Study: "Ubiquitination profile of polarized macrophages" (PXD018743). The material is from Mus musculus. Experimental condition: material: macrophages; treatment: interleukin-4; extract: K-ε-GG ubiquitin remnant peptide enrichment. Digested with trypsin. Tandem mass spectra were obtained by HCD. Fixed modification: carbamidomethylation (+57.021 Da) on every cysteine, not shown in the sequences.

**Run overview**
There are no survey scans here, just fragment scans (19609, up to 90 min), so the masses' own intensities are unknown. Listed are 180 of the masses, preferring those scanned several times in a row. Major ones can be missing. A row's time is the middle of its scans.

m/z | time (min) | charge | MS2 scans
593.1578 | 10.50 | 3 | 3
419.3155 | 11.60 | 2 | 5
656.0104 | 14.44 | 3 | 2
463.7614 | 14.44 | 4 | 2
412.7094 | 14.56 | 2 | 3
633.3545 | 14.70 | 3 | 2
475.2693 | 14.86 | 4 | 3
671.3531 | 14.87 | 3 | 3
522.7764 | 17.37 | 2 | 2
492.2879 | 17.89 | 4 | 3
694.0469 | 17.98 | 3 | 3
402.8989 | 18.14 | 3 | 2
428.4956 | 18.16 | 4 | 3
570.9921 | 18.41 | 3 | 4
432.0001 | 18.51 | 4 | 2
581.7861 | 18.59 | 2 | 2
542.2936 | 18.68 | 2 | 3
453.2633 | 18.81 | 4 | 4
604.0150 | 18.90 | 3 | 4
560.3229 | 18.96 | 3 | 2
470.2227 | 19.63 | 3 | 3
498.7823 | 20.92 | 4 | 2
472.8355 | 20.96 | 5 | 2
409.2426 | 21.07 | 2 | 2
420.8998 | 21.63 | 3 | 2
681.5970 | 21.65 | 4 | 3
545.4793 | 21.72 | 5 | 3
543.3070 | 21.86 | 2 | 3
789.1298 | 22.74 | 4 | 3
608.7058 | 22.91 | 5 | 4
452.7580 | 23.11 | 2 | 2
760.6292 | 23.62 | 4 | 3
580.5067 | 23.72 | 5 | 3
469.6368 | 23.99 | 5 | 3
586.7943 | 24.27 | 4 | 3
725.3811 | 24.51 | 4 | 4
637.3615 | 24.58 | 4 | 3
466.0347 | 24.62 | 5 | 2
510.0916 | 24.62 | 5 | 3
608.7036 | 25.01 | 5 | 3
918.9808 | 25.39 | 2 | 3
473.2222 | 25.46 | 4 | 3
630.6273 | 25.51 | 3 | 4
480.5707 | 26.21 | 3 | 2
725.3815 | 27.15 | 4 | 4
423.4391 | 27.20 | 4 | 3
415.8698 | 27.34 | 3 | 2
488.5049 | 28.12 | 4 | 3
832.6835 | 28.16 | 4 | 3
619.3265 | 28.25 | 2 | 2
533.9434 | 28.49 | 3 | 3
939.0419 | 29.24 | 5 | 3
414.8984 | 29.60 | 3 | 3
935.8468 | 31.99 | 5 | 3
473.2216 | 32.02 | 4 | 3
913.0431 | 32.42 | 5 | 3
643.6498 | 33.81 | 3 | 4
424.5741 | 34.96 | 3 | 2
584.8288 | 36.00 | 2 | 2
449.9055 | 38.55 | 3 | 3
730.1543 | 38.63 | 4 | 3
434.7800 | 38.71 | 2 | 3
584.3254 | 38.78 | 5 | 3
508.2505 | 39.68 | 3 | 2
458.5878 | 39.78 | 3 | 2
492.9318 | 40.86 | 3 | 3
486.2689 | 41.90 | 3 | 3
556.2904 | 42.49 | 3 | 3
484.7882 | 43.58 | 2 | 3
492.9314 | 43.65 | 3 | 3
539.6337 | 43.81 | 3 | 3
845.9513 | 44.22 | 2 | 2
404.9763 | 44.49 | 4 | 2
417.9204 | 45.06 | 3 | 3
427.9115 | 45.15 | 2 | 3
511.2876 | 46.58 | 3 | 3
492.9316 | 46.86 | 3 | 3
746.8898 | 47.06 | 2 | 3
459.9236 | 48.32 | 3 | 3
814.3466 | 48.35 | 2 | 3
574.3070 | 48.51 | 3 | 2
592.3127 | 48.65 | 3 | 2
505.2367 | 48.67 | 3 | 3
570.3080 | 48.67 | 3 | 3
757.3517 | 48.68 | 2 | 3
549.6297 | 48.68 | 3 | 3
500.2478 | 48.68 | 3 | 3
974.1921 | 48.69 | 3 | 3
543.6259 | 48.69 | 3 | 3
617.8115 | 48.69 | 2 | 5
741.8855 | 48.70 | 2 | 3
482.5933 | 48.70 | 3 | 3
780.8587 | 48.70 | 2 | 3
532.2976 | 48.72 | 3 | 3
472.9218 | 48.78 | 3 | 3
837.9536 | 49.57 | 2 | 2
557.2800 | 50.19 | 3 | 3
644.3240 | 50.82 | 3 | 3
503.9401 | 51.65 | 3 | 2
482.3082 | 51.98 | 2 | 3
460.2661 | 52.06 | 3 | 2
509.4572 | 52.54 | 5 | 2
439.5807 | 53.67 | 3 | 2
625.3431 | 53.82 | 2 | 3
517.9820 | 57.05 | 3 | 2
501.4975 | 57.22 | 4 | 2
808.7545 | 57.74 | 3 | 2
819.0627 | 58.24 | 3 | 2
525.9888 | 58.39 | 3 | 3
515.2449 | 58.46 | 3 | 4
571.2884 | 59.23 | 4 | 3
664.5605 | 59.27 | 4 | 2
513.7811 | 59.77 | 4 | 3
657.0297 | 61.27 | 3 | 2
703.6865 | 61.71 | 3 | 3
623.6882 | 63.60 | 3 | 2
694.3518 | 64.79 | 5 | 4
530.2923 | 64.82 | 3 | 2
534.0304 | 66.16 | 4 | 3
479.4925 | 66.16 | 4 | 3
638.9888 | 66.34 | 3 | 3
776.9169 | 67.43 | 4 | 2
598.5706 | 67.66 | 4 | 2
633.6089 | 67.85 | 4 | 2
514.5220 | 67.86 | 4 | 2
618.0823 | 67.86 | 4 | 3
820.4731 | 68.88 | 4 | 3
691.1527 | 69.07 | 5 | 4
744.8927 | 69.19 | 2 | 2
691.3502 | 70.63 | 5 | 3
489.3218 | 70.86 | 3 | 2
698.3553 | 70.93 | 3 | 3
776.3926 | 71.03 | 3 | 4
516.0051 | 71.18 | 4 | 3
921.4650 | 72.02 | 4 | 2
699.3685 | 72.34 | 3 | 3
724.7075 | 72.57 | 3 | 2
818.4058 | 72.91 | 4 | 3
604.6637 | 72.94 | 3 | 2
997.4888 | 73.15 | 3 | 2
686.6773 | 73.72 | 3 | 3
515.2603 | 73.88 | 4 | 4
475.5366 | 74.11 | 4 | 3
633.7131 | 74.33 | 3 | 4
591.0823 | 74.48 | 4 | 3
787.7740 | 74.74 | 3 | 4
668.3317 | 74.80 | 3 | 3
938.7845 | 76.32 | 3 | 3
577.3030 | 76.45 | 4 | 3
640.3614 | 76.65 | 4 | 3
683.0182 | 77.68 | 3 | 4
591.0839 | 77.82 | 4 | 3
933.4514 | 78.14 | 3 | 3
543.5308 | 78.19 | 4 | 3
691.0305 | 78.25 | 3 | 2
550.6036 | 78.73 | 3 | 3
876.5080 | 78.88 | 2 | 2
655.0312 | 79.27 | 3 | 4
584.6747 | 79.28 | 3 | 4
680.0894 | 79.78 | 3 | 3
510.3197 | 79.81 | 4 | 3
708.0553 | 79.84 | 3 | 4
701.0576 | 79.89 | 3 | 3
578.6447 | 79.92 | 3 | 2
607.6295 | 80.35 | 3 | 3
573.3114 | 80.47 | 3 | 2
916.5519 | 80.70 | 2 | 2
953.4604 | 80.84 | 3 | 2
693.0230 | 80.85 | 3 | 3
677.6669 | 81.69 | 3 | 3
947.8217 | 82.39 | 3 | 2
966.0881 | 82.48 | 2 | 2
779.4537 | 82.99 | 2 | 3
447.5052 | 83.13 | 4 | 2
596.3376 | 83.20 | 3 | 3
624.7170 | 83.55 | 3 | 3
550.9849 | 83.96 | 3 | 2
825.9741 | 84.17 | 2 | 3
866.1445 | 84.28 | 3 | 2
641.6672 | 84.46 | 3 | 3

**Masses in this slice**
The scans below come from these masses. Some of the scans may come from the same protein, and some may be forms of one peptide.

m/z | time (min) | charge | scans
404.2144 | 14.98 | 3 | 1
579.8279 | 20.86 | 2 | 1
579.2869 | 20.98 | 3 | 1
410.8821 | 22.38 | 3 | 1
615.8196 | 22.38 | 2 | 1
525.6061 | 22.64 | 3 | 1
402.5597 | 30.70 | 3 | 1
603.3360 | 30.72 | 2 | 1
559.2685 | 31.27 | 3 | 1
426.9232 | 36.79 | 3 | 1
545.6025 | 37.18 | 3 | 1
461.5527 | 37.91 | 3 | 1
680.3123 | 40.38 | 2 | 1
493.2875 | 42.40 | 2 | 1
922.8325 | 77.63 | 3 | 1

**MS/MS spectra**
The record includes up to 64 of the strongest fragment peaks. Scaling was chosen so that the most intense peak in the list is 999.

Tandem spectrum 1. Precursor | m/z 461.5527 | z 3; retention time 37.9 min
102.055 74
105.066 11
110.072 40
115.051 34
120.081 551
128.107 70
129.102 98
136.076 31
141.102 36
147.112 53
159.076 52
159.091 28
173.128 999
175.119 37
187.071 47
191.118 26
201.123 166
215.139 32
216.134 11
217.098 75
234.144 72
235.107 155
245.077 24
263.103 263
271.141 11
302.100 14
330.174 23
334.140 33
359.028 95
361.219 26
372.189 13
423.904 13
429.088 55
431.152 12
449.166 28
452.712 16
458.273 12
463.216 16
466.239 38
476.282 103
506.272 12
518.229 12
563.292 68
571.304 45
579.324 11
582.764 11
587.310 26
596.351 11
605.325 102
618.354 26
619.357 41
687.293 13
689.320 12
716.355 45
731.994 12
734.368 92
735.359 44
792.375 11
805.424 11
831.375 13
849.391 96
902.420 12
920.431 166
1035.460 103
Putative peptide: SIFDADEEK(gg)SK [99%]
Protein: ADP-ribosylation factor-binding protein GGA2 (Gga2, Q6P5E6)
Peak assignments:
102.055 74 E immonium
105.066 11 ?
110.072 40 ?
115.051 34 ?
120.081 551 F immonium
128.107 70 ?
129.102 98 y1-H2O
136.076 31 ?
141.102 36 ?
147.112 53 y1
159.076 52 int DA-CO
159.091 28 ?
173.128 999 a2
175.119 37 ?
187.071 47 int DA
191.118 26 ?
201.123 166 b2
215.139 32 ?
216.134 11 y2-H2O
217.098 75 ?
234.144 72 y2
235.107 155 int FD-CO
245.077 24 int DE
263.103 263 int FD
271.141 11 ?
302.100 14 int DAD
330.174 23 int K(gg)S
334.140 33 int FDA
359.028 95 ?
361.219 26 ?
372.189 13 int EK(gg)
423.904 13 ?
429.088 55 ?
431.152 12 ?
449.166 28 int FDAD
452.712 16 ?
458.273 12 y3-H2O
463.216 16 b4
466.239 38 ?
476.282 103 y3
506.272 12 ?
518.229 12 y8++
563.292 68 ?
571.304 45 ?
579.324 11 ?
582.764 11 y9-H2O++
587.310 26 y4-H2O
596.351 11 ?
605.325 102 y4
618.354 26 ?
619.357 41 ?
687.293 13 ?
689.320 12 ?
716.355 45 y5-H2O
731.994 12 ?
734.368 92 y5
735.359 44 ?
792.375 11 ?
805.424 11 ?
831.375 13 y6-H2O
849.391 96 y6
902.420 12 y7-H2O
920.431 166 y7
1035.460 103 y8

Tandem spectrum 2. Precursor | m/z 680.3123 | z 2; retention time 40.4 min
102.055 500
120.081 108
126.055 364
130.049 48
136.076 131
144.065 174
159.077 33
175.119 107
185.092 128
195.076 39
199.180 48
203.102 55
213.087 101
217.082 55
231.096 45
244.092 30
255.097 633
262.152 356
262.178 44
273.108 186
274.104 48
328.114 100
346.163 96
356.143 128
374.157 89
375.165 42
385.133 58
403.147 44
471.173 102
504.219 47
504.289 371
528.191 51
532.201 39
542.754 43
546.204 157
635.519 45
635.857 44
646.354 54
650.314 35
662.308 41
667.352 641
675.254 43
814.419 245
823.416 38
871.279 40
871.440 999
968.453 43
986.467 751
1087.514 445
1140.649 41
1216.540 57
Putative peptide: (ac)-TETDGFYK(gg)SR [99%]
Protein: Caspase-6 (Casp6, O08738)
Peak assignments:
102.055 500 E immonium
120.081 108 F immonium
126.055 364 ?
130.049 48 ?
136.076 131 Y immonium
144.065 174 b1
159.077 33 ?
175.119 107 y1
185.092 128 ?
195.076 39 ?
199.180 48 ?
203.102 55 int ET-CO
213.087 101 int ET-H2O
217.082 55 int TD
231.096 45 int ET
244.092 30 ?
255.097 633 b2-H2O
262.152 356 y2
262.178 44 ?
273.108 186 b2
274.104 48 int TDG
328.114 100 ?
346.163 96 a3
356.143 128 b3-H2O
374.157 89 b3
375.165 42 ?
385.133 58 ?
403.147 44 int ETDG
471.173 102 b4-H2O
504.219 47 ?
504.289 371 y3
528.191 51 b5-H2O
532.201 39 ?
542.754 43 ?
546.204 157 b5
635.519 45 ?
635.857 44 ?
646.354 54 ?
650.314 35 ?
662.308 41 ?
667.352 641 y4
675.254 43 ?
814.419 245 y5
823.416 38 ?
871.279 40 ?
871.440 999 y6
968.453 43 y7-H2O
986.467 751 y7
1087.514 445 y8
1140.649 41 ?
1216.540 57 ?

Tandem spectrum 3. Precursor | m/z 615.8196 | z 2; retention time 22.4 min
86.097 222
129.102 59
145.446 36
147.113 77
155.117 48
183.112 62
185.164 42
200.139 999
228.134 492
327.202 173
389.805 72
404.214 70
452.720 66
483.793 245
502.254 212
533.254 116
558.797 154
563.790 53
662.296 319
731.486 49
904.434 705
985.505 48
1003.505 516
Putative peptide: NLVK(gg)EEQEK [99%]
Protein: ADP-ribosylation factor-binding protein GGA2 (Gga2, Q6P5E6)
Peak assignments:
86.097 222 L/I immonium
129.102 59 y1-H2O
145.446 36 ?
147.113 77 y1
155.117 48 ?
183.112 62 ?
185.164 42 ?
200.139 999 a2
228.134 492 b2
327.202 173 b3
389.805 72 ?
404.214 70 y3
452.720 66 y6++
483.793 245 ?
502.254 212 y7++
533.254 116 y4
558.797 154 y8++
563.790 53 ?
662.296 319 y5
731.486 49 ?
904.434 705 y6
985.505 48 ?
1003.505 516 y7

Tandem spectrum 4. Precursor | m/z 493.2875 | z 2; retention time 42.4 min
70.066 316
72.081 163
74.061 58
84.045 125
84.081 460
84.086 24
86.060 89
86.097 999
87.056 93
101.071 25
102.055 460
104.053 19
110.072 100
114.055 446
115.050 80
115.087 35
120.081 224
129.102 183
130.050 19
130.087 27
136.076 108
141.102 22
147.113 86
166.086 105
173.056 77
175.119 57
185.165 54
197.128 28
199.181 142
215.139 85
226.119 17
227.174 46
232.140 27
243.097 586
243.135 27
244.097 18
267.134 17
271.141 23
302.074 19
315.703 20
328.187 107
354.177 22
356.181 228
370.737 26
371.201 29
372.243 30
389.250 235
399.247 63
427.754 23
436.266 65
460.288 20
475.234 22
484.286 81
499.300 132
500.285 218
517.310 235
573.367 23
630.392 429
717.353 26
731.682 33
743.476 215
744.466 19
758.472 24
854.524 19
Putative peptide: (ac)-AELIQK(gg)K [50%] / (ac)-AEILQK(gg)K [50%]
Protein: Poly(A) polymerase gamma (Papolg, Q6PCL9) (or a close relative)
Peak assignments (best match):
70.066 316 ?
72.081 163 ?
74.061 58 ?
84.045 125 E-H2O immonium
84.081 460 K-NH3 immonium
84.086 24 ?
86.060 89 a1
86.097 999 L/I immonium
87.056 93 ?
101.071 25 Q immonium
102.055 460 E immonium
104.053 19 ?
110.072 100 ?
114.055 446 b1
115.050 80 ?
115.087 35 ?
120.081 224 ?
129.102 183 y1-H2O
130.050 19 ?
130.087 27 y1-NH3
136.076 108 ?
141.102 22 ?
147.113 86 y1
166.086 105 ?
173.056 77 ?
175.119 57 ?
185.165 54 ?
197.128 28 ?
199.181 142 int LI-CO
215.139 85 int EL-CO
226.119 17 ?
227.174 46 int LI
232.140 27 ?
243.097 586 b2
243.135 27 int EL
244.097 18 ?
267.134 17 ?
271.141 23 ?
302.074 19 ?
315.703 20 y4++
328.187 107 a3
354.177 22 ?
356.181 228 b3
370.737 26 ?
371.201 29 int QK(gg)
372.243 30 y5++
389.250 235 y2
399.247 63 ?
427.754 23 y6-H2O++
436.266 65 ?
460.288 20 ?
475.234 22 ?
484.286 81 p-H2O++
499.300 132 y3-H2O
500.285 218 y3-NH3
517.310 235 y3
573.367 23 ?
630.392 429 y4
717.353 26 ?
731.682 33 ?
743.476 215 y5
744.466 19 ?
758.472 24 ?
854.524 19 ?

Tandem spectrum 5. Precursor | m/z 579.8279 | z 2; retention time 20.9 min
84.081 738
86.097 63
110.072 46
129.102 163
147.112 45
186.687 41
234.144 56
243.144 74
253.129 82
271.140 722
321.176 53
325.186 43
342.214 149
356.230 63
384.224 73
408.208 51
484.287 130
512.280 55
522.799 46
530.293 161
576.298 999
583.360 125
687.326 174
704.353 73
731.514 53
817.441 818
Putative peptide: VK(gg)LQPASSSK [99%]
Protein: ADP-ribosylation factor-binding protein GGA2 (Gga2, Q6P5E6)
Peak assignments:
84.081 738 K-NH3 immonium
86.097 63 L/I immonium
110.072 46 ?
129.102 163 y1-H2O
147.112 45 y1
186.687 41 ?
234.144 56 y2
243.144 74 ?
253.129 82 ?
271.140 722 ?
321.176 53 y3
325.186 43 b2-NH3
342.214 149 b2
356.230 63 int K(gg)L
384.224 73 ?
408.208 51 y4
484.287 130 int K(gg)LQ
512.280 55 ?
522.799 46 ?
530.293 161 y9++
576.298 999 y6
583.360 125 b4
687.326 174 y7-NH3
704.353 73 y7
731.514 53 ?
817.441 818 y8

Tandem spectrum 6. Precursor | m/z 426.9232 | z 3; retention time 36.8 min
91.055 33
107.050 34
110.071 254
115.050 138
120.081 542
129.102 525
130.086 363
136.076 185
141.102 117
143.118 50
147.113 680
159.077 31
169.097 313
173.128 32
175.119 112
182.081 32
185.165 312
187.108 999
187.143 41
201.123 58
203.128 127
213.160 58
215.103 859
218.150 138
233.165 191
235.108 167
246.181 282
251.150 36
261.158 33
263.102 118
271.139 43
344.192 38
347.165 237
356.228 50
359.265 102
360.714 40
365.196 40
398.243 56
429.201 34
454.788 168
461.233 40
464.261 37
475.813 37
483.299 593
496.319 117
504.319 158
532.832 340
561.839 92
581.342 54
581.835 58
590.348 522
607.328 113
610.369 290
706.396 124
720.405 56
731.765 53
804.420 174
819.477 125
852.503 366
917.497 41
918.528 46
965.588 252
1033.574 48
Putative peptide: VDVLK(gg)NHLVK [99%]
Protein: Serine/threonine-protein phosphatase 2B catalytic subunit beta isoform (Ppp3cb, P48453)
Peak assignments:
91.055 33 ?
107.050 34 ?
110.071 254 H immonium
115.050 138 ?
120.081 542 ?
129.102 525 y1-H2O
130.086 363 y1-NH3
136.076 185 ?
141.102 117 ?
143.118 50 ?
147.113 680 y1
159.077 31 ?
169.097 313 ?
173.128 32 ?
175.119 112 ?
182.081 32 ?
185.165 312 int VL-CO
187.108 999 a2
187.143 41 ?
201.123 58 ?
203.128 127 ?
213.160 58 int VL
215.103 859 b2
218.150 138 ?
233.165 191 ?
235.108 167 ?
246.181 282 y2
251.150 36 int HL
261.158 33 ?
263.102 118 ?
271.139 43 ?
344.192 38 ?
347.165 237 ?
356.228 50 int LK(gg)
359.265 102 y3
360.714 40 ?
365.196 40 int NHL
398.243 56 ?
429.201 34 ?
454.788 168 ?
461.233 40 ?
464.261 37 int NHLV
475.813 37 ?
483.299 593 y7++
496.319 117 y4
504.319 158 ?
532.832 340 y8++
561.839 92 ?
581.342 54 y9-H2O++
581.835 58 y9-NH3++
590.348 522 y9++
607.328 113 int LK(gg)NH
610.369 290 y5
706.396 124 ?
720.405 56 ?
731.765 53 ?
804.420 174 ?
819.477 125 ?
852.503 366 y6
917.497 41 ?
918.528 46 ?
965.588 252 y7
1033.574 48 b8

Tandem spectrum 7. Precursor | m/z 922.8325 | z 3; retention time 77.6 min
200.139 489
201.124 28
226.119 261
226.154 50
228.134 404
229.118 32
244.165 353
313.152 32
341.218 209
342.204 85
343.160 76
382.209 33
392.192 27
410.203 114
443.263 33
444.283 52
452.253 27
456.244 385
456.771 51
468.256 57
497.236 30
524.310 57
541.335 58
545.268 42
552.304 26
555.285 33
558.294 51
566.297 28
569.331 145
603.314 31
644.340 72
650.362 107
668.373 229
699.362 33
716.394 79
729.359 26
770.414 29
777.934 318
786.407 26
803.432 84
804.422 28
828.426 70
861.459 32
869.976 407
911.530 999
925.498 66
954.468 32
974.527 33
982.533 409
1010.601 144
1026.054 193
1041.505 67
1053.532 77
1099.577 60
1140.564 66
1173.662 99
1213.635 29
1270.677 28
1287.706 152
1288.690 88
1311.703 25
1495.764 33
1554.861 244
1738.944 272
Putative peptide: NLLDLFSPQPSPGLNYVPQK(gg)SIPK [99%]
Protein: ADP-ribosylation factor-binding protein GGA2 (Gga2, Q6P5E6)
Peak assignments:
200.139 489 a2
201.124 28 int SI
226.119 261 int PQ
226.154 50 y2-H2O
228.134 404 b2
229.118 32 int LD
244.165 353 y2
313.152 32 int SPQ
341.218 209 b3
342.204 85 int LLD
343.160 76 ?
382.209 33 int PGLN
392.192 27 ?
410.203 114 int SPQP
443.263 33 int K(gg)SI
444.283 52 y4
452.253 27 int PSPGL
456.244 385 b4
456.771 51 ?
468.256 57 int PQK(gg)
497.236 30 ?
524.310 57 ?
541.335 58 a5
545.268 42 int PGLNY
552.304 26 b5-NH3
555.285 33 int PQK(gg)S
558.294 51 ?
566.297 28 int PSPGLN
569.331 145 b5
603.314 31 ?
644.340 72 int PGLNYV
650.362 107 ?
668.373 229 int PQK(gg)SI
699.362 33 ?
716.394 79 b6
729.359 26 ?
770.414 29 ?
777.934 318 y13++
786.407 26 b7-NH3
803.432 84 b7
804.422 28 ?
828.426 70 ?
861.459 32 y15-NH3++
869.976 407 y15++
911.530 999 y7
925.498 66 y16-NH3++
954.468 32 ?
974.527 33 ?
982.533 409 y17++
1010.601 144 y8
1026.054 193 y18++
1041.505 67 ?
1053.532 77 ?
1099.577 60 y19++
1140.564 66 ?
1173.662 99 y9
1213.635 29 y21++
1270.677 28 y10-NH3
1287.706 152 y10
1288.690 88 ?
1311.703 25 ?
1495.764 33 ?
1554.861 244 y13
1738.944 272 y15

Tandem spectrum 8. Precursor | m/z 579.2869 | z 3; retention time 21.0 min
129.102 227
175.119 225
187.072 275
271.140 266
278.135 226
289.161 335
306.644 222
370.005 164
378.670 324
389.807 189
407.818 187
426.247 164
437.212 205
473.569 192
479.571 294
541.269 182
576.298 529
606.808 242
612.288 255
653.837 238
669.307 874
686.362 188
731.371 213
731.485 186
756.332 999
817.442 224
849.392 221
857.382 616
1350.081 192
Putative peptide: GELHSK(gg)LTSGGHENR [99%]
Protein: WD repeat-containing protein 43 (Wdr43, Q6ZQL4)
Peak assignments:
129.102 227 ?
175.119 225 y1
187.072 275 b2
271.140 266 ?
278.135 226 y4++
289.161 335 y2
306.644 222 y5++
370.005 164 ?
378.670 324 y7++
389.807 189 ?
407.818 187 ?
426.247 164 ?
437.212 205 b4
473.569 192 ?
479.571 294 y12+++
541.269 182 ?
576.298 529 ?
606.808 242 y10++
612.288 255 y5
653.837 238 ?
669.307 874 y6
686.362 188 ?
731.371 213 ?
731.485 186 ?
756.332 999 y7
817.442 224 ?
849.392 221 ?
857.382 616 y8
1350.081 192 ?

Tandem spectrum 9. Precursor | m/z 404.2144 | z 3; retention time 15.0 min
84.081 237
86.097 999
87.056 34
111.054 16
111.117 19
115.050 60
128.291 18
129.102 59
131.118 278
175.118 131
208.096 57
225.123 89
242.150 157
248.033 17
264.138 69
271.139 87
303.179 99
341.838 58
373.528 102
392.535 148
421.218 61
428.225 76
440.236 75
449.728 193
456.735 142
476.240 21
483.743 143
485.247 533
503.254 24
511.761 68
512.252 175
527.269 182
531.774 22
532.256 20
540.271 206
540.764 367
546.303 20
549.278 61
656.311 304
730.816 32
Putative peptide: LQAK(gg)ESHQR [99%]
Protein: WD repeat-containing protein 43 (Wdr43, Q6ZQL4)
Peak assignments:
84.081 237 ?
86.097 999 L/I immonium
87.056 34 ?
111.054 16 ?
111.117 19 ?
115.050 60 ?
128.291 18 ?
129.102 59 ?
131.118 278 ?
175.118 131 y1
208.096 57 ?
225.123 89 b2-NH3
242.150 157 b2
248.033 17 ?
264.138 69 y4++
271.139 87 ?
303.179 99 y2
341.838 58 ?
373.528 102 ?
392.535 148 ?
421.218 61 ?
428.225 76 ?
440.236 75 y3
449.728 193 y6++
456.735 142 ?
476.240 21 y7-H2O++
483.743 143 ?
485.247 533 y7++
503.254 24 ?
511.761 68 ?
512.252 175 ?
527.269 182 y4
531.774 22 ?
532.256 20 ?
540.271 206 y8-H2O++
540.764 367 y8-NH3++
546.303 20 ?
549.278 61 y8++
656.311 304 y5
730.816 32 ?

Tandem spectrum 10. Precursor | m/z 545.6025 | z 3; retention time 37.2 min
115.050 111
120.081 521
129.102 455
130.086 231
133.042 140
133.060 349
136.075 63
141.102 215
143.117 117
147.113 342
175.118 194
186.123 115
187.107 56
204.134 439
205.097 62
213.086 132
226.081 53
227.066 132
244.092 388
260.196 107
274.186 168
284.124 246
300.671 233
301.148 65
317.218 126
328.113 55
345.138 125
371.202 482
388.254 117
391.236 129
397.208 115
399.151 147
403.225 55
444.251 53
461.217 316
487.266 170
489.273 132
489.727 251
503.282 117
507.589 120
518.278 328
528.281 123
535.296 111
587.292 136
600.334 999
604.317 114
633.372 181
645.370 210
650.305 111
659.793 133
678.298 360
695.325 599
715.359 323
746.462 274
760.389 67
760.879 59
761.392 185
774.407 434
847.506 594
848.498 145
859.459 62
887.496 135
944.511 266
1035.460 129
Putative peptide: RVDFCK(gg)DPDAIGK [99%]
Protein: Caspase-6 (Casp6, O08738)
Peak assignments:
115.050 111 ?
120.081 521 b2-NH3++
129.102 455 y1-H2O
130.086 231 y1-NH3
133.042 140 C(cam) immonium
133.060 349 ?
136.075 63 ?
141.102 215 ?
143.117 117 ?
147.113 342 y1
175.118 194 ?
186.123 115 y2-H2O
187.107 56 y2-NH3
204.134 439 y2
205.097 62 ?
213.086 132 ?
226.081 53 ?
227.066 132 ?
244.092 388 ?
260.196 107 ?
274.186 168 ?
284.124 246 int PDA
300.671 233 y6++
301.148 65 ?
317.218 126 y3
328.113 55 int DPD
345.138 125 ?
371.202 482 b3
388.254 117 y4
391.236 129 ?
397.208 115 int PDAI
399.151 147 int DPDA
403.225 55 ?
444.251 53 ?
461.217 316 ?
487.266 170 ?
489.273 132 ?
489.727 251 ?
503.282 117 y5
507.589 120 ?
518.278 328 ?
528.281 123 ?
535.296 111 ?
587.292 136 ?
600.334 999 y6
604.317 114 ?
633.372 181 ?
645.370 210 ?
650.305 111 a5
659.793 133 b10++
678.298 360 b5
695.325 599 ?
715.359 323 y7
746.462 274 ?
760.389 67 ?
760.879 59 ?
761.392 185 ?
774.407 434 ?
847.506 594 ?
848.498 145 ?
859.459 62 ?
887.496 135 ?
944.511 266 ?
1035.460 129 b7

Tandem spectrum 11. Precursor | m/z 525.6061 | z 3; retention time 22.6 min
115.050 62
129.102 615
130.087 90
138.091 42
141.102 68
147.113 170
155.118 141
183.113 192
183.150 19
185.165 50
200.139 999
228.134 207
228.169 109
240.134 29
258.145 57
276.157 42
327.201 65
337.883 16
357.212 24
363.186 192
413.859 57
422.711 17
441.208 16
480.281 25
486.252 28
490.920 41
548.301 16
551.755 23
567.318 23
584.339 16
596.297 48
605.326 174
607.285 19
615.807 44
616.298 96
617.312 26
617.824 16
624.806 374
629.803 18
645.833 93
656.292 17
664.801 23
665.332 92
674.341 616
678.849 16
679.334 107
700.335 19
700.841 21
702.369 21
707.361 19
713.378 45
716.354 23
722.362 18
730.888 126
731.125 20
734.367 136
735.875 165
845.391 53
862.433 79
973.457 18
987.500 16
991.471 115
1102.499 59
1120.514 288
Compared with scan 3, this peptide measures about 344.17 Da heavier. Shared peaks include that scan's b2, b3 and y1. Shifted by that mass, divided by the ion's charge: that scan's y6++ to 624.806 (y9++ here), y7++ to 674.341 (y10++ here), y8++ to 730.888 (y11++ here).
Putative peptide: NLVKEEQEK(gg)SEK [99%]
Protein: ADP-ribosylation factor-binding protein GGA2 (Gga2, Q6P5E6)
Peak assignments:
115.050 62 ?
129.102 615 y1-H2O
130.087 90 y1-NH3
138.091 42 ?
141.102 68 ?
147.113 170 y1
155.118 141 ?
183.113 192 ?
183.150 19 ?
185.165 50 ?
200.139 999 a2
228.134 207 b2
228.169 109 int VK
240.134 29 ?
258.145 57 y2-H2O
276.157 42 y2
327.201 65 b3
337.883 16 ?
357.212 24 int VKE
363.186 192 y3
413.859 57 ?
422.711 17 y6-H2O++
441.208 16 ?
480.281 25 ?
486.252 28 int VKEE
490.920 41 ?
548.301 16 ?
551.755 23 y8-H2O++
567.318 23 b5-NH3
584.339 16 b5
596.297 48 ?
605.326 174 y4
607.285 19 ?
615.807 44 y9-H2O++
616.298 96 y9-NH3++
617.312 26 ?
617.824 16 ?
624.806 374 y9++
629.803 18 ?
645.833 93 ?
656.292 17 ?
664.801 23 ?
665.332 92 y10-H2O++
674.341 616 y10++
678.849 16 ?
679.334 107 ?
700.335 19 ?
700.841 21 ?
702.369 21 ?
707.361 19 ?
713.378 45 b6
716.354 23 y5-H2O
722.362 18 y11-NH3++
730.888 126 y11++
731.125 20 ?
734.367 136 y5
735.875 165 ?
845.391 53 y6-NH3
862.433 79 y6
973.457 18 y7-H2O
987.500 16 ?
991.471 115 y7
1102.499 59 y8-H2O
1120.514 288 y8

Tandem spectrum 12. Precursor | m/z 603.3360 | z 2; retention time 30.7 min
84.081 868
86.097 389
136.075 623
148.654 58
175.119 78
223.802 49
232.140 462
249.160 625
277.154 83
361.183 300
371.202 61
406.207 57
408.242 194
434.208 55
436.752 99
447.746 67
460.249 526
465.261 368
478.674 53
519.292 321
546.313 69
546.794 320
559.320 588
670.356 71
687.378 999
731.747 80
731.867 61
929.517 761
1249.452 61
Putative peptide: LYK(gg)QVVEGR [99%]
Protein: ADP-ribosylation factor-binding protein GGA2 (Gga2, Q6P5E6)
Peak assignments:
84.081 868 ?
86.097 389 L/I immonium
136.075 623 Y immonium
148.654 58 ?
175.119 78 y1
223.802 49 ?
232.140 462 y2
249.160 625 a2
277.154 83 b2
361.183 300 y3
371.202 61 int K(gg)Q
406.207 57 int YK(gg)
408.242 194 ?
434.208 55 ?
436.752 99 ?
447.746 67 ?
460.249 526 y4
465.261 368 y7++
478.674 53 ?
519.292 321 b3
546.313 69 ?
546.794 320 y8++
559.320 588 y5
670.356 71 y6-NH3
687.378 999 y6
731.747 80 ?
731.867 61 ?
929.517 761 y7
1249.452 61 ?

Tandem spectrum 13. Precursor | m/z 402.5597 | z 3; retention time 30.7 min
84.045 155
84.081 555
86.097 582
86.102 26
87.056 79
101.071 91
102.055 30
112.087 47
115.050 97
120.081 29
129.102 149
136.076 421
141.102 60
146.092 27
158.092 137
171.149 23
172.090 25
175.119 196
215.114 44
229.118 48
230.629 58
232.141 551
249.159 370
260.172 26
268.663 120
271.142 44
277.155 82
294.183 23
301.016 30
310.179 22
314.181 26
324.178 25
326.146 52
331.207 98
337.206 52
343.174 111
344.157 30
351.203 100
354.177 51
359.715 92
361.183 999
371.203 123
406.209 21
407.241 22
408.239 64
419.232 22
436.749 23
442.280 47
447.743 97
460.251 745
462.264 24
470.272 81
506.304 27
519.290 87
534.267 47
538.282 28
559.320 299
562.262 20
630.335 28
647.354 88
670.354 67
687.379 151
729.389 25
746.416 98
Same neutral mass as scan 12, at another charge and at about the same time. Recurring here: that scan's b2, b3, y1, y2, y3, y4, y5 and y6.
Putative peptide: LYK(gg)QVVEGR [99%]
Protein: ADP-ribosylation factor-binding protein GGA2 (Gga2, Q6P5E6)
Peak assignments:
84.045 155 E-H2O immonium
84.081 555 ?
86.097 582 L/I immonium
86.102 26 ?
87.056 79 ?
101.071 91 Q immonium
102.055 30 E immonium
112.087 47 R-NH3 immonium
115.050 97 ?
120.081 29 ?
129.102 149 ?
136.076 421 Y immonium
141.102 60 ?
146.092 27 ?
158.092 137 y1-NH3
171.149 23 ?
172.090 25 y3-H2O++
175.119 196 y1
215.114 44 y2-NH3
229.118 48 int VE
230.629 58 y4++
232.141 551 y2
249.159 370 a2
260.172 26 ?
268.663 120 ?
271.142 44 ?
277.155 82 b2
294.183 23 ?
301.016 30 ?
310.179 22 ?
314.181 26 ?
324.178 25 b4++
326.146 52 ?
331.207 98 ?
337.206 52 ?
343.174 111 y3-H2O
344.157 30 y3-NH3
351.203 100 ?
354.177 51 ?
359.715 92 ?
361.183 999 y3
371.203 123 int K(gg)Q
406.209 21 int YK(gg)
407.241 22 ?
408.239 64 ?
419.232 22 ?
436.749 23 ?
442.280 47 ?
447.743 97 ?
460.251 745 y4
462.264 24 ?
470.272 81 int K(gg)QV
506.304 27 ?
519.290 87 b3
534.267 47 int YK(gg)Q
538.282 28 y8-NH3++
559.320 299 y5
562.262 20 ?
630.335 28 ?
647.354 88 b4
670.354 67 y6-NH3
687.379 151 y6
729.389 25 b5-NH3
746.416 98 b5

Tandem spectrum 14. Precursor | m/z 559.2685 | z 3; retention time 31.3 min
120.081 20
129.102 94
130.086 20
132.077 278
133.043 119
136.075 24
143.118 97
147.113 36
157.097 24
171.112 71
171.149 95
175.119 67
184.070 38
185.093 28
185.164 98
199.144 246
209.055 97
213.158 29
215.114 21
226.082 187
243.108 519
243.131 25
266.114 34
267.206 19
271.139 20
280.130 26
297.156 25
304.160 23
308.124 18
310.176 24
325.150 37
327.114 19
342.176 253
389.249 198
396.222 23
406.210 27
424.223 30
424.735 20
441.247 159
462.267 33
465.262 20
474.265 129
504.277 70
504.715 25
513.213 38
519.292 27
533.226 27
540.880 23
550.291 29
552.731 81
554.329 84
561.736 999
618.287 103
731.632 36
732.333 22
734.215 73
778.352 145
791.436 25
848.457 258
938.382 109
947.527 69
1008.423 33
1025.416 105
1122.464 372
Putative peptide: NQVVIPSCCNDK(gg)K [99%]
Protein: ADP-ribosylation factor-binding protein GGA2 (Gga2, Q6P5E6)
Peak assignments:
120.081 20 ?
129.102 94 y1-H2O
130.086 20 y1-NH3
132.077 278 ?
133.043 119 C(cam) immonium
136.075 24 ?
143.118 97 ?
147.113 36 y1
157.097 24 int PS-CO
171.112 71 ?
171.149 95 int VV-CO
175.119 67 ?
184.070 38 ?
185.093 28 int PS
185.164 98 int VI-CO
199.144 246 int VV
209.055 97 ?
213.158 29 int VI
215.114 21 a2
226.082 187 b2-NH3
243.108 519 b2
243.131 25 ?
266.114 34 ?
267.206 19 ?
271.139 20 ?
280.130 26 ?
297.156 25 ?
304.160 23 ?
308.124 18 ?
310.176 24 ?
325.150 37 b3-NH3
327.114 19 ?
342.176 253 b3
389.249 198 y2
396.222 23 ?
406.210 27 ?
424.223 30 b4-NH3
424.735 20 ?
441.247 159 b4
462.267 33 ?
465.262 20 ?
474.265 129 ?
504.277 70 y3
504.715 25 ?
513.213 38 y7++
519.292 27 ?
533.226 27 ?
540.880 23 ?
550.291 29 ?
552.731 81 y8-H2O++
554.329 84 b5
561.736 999 y8++
618.287 103 y9++
731.632 36 ?
732.333 22 ?
734.215 73 ?
778.352 145 y5
791.436 25 ?
848.457 258 ?
938.382 109 y6
947.527 69 ?
1008.423 33 ?
1025.416 105 y7
1122.464 372 y8

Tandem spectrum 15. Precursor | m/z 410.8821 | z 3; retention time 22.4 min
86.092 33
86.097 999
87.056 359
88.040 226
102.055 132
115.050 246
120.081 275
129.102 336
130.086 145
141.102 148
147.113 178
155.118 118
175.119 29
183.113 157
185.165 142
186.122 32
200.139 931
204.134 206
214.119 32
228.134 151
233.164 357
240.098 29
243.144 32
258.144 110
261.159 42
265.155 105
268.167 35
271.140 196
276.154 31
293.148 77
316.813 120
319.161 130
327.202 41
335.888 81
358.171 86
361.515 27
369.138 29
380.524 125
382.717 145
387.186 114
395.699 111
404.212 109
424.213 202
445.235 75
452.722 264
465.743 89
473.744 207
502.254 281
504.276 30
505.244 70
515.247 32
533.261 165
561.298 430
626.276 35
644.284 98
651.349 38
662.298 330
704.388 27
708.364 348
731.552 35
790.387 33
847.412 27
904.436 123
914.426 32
Same neutral mass as scan 3, at another charge and at about the same time. The peaks in common include scan 3's b3, y1, y3, y4, y5, y6, y6++ and y7++.
Putative peptide: NLVK(gg)EEQEK [99%]
Protein: ADP-ribosylation factor-binding protein GGA2 (Gga2, Q6P5E6)
Peak assignments:
86.092 33 ?
86.097 999 L/I immonium
87.056 359 a1
88.040 226 ?
102.055 132 E immonium
115.050 246 ?
120.081 275 ?
129.102 336 y1-H2O
130.086 145 y1-NH3
141.102 148 ?
147.113 178 y1
155.118 118 ?
175.119 29 ?
183.113 157 ?
185.165 142 ?
186.122 32 ?
200.139 931 a2
204.134 206 ?
214.119 32 ?
228.134 151 b2
233.164 357 ?
240.098 29 ?
243.144 32 ?
258.144 110 y2-H2O
261.159 42 ?
265.155 105 ?
268.167 35 ?
271.140 196 ?
276.154 31 y2
293.148 77 ?
316.813 120 ?
319.161 130 ?
327.202 41 b3
335.888 81 ?
358.171 86 ?
361.515 27 ?
369.138 29 ?
380.524 125 ?
382.717 145 ?
387.186 114 y3-NH3
395.699 111 ?
404.212 109 y3
424.213 202 ?
445.235 75 ?
452.722 264 y6++
465.743 89 ?
473.744 207 ?
502.254 281 y7++
504.276 30 ?
505.244 70 ?
515.247 32 y4-H2O
533.261 165 y4
561.298 430 ?
626.276 35 ?
644.284 98 y5-H2O
651.349 38 ?
662.298 330 y5
704.388 27 ?
708.364 348 ?
731.552 35 ?
790.387 33 ?
847.412 27 ?
904.436 123 y6
914.426 32 ?

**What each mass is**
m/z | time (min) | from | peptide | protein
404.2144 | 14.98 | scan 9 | LQAK(gg)ESHQR | Wdr43
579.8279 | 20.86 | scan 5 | VK(gg)LQPASSSK | Gga2
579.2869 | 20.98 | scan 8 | GELHSK(gg)LTSGGHENR | Wdr43
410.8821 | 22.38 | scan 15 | NLVK(gg)EEQEK | Gga2
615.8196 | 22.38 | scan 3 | NLVK(gg)EEQEK | Gga2
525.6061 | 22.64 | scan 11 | NLVKEEQEK(gg)SEK | Gga2
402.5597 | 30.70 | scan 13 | LYK(gg)QVVEGR | Gga2
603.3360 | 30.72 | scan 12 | LYK(gg)QVVEGR | Gga2
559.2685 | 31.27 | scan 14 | NQVVIPSCCNDK(gg)K | Gga2
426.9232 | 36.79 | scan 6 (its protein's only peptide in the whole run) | VDVLK(gg)NHLVK | Ppp3cb (rests on one peptide)
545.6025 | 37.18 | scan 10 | RVDFCK(gg)DPDAIGK | Casp6
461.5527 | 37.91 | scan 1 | SIFDADEEK(gg)SK | Gga2
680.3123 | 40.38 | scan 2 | (ac)-TETDGFYK(gg)SR | Casp6
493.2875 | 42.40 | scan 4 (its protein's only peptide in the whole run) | (ac)-AELIQK(gg)K (I or L uncertain) | Papolg (or a close relative) (rests on one peptide)
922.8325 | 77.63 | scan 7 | NLLDLFSPQPSPGLNYVPQK(gg)SIPK | Gga2

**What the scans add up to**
- Scans 1, 3, 5, 7, 11, 12, 13, 14 and 15: 7 peptides of ADP-ribosylation factor-binding protein GGA2 (Gga2, Q6P5E6). These scans cover residues 185-195, 218-229, 311-319, 376-388, 408-431 and 534-543 of its 603 residues.
- Scans 2 and 10: 2 peptides of Caspase-6 (Casp6, O08738). These scans cover residues 2-11 and 242-254 of its 276 residues.
- Scans 8 and 9: 2 peptides of WD repeat-containing protein 43 (Wdr43, Q6ZQL4). These scans cover residues 72-80 and 114-128 of its 677 residues.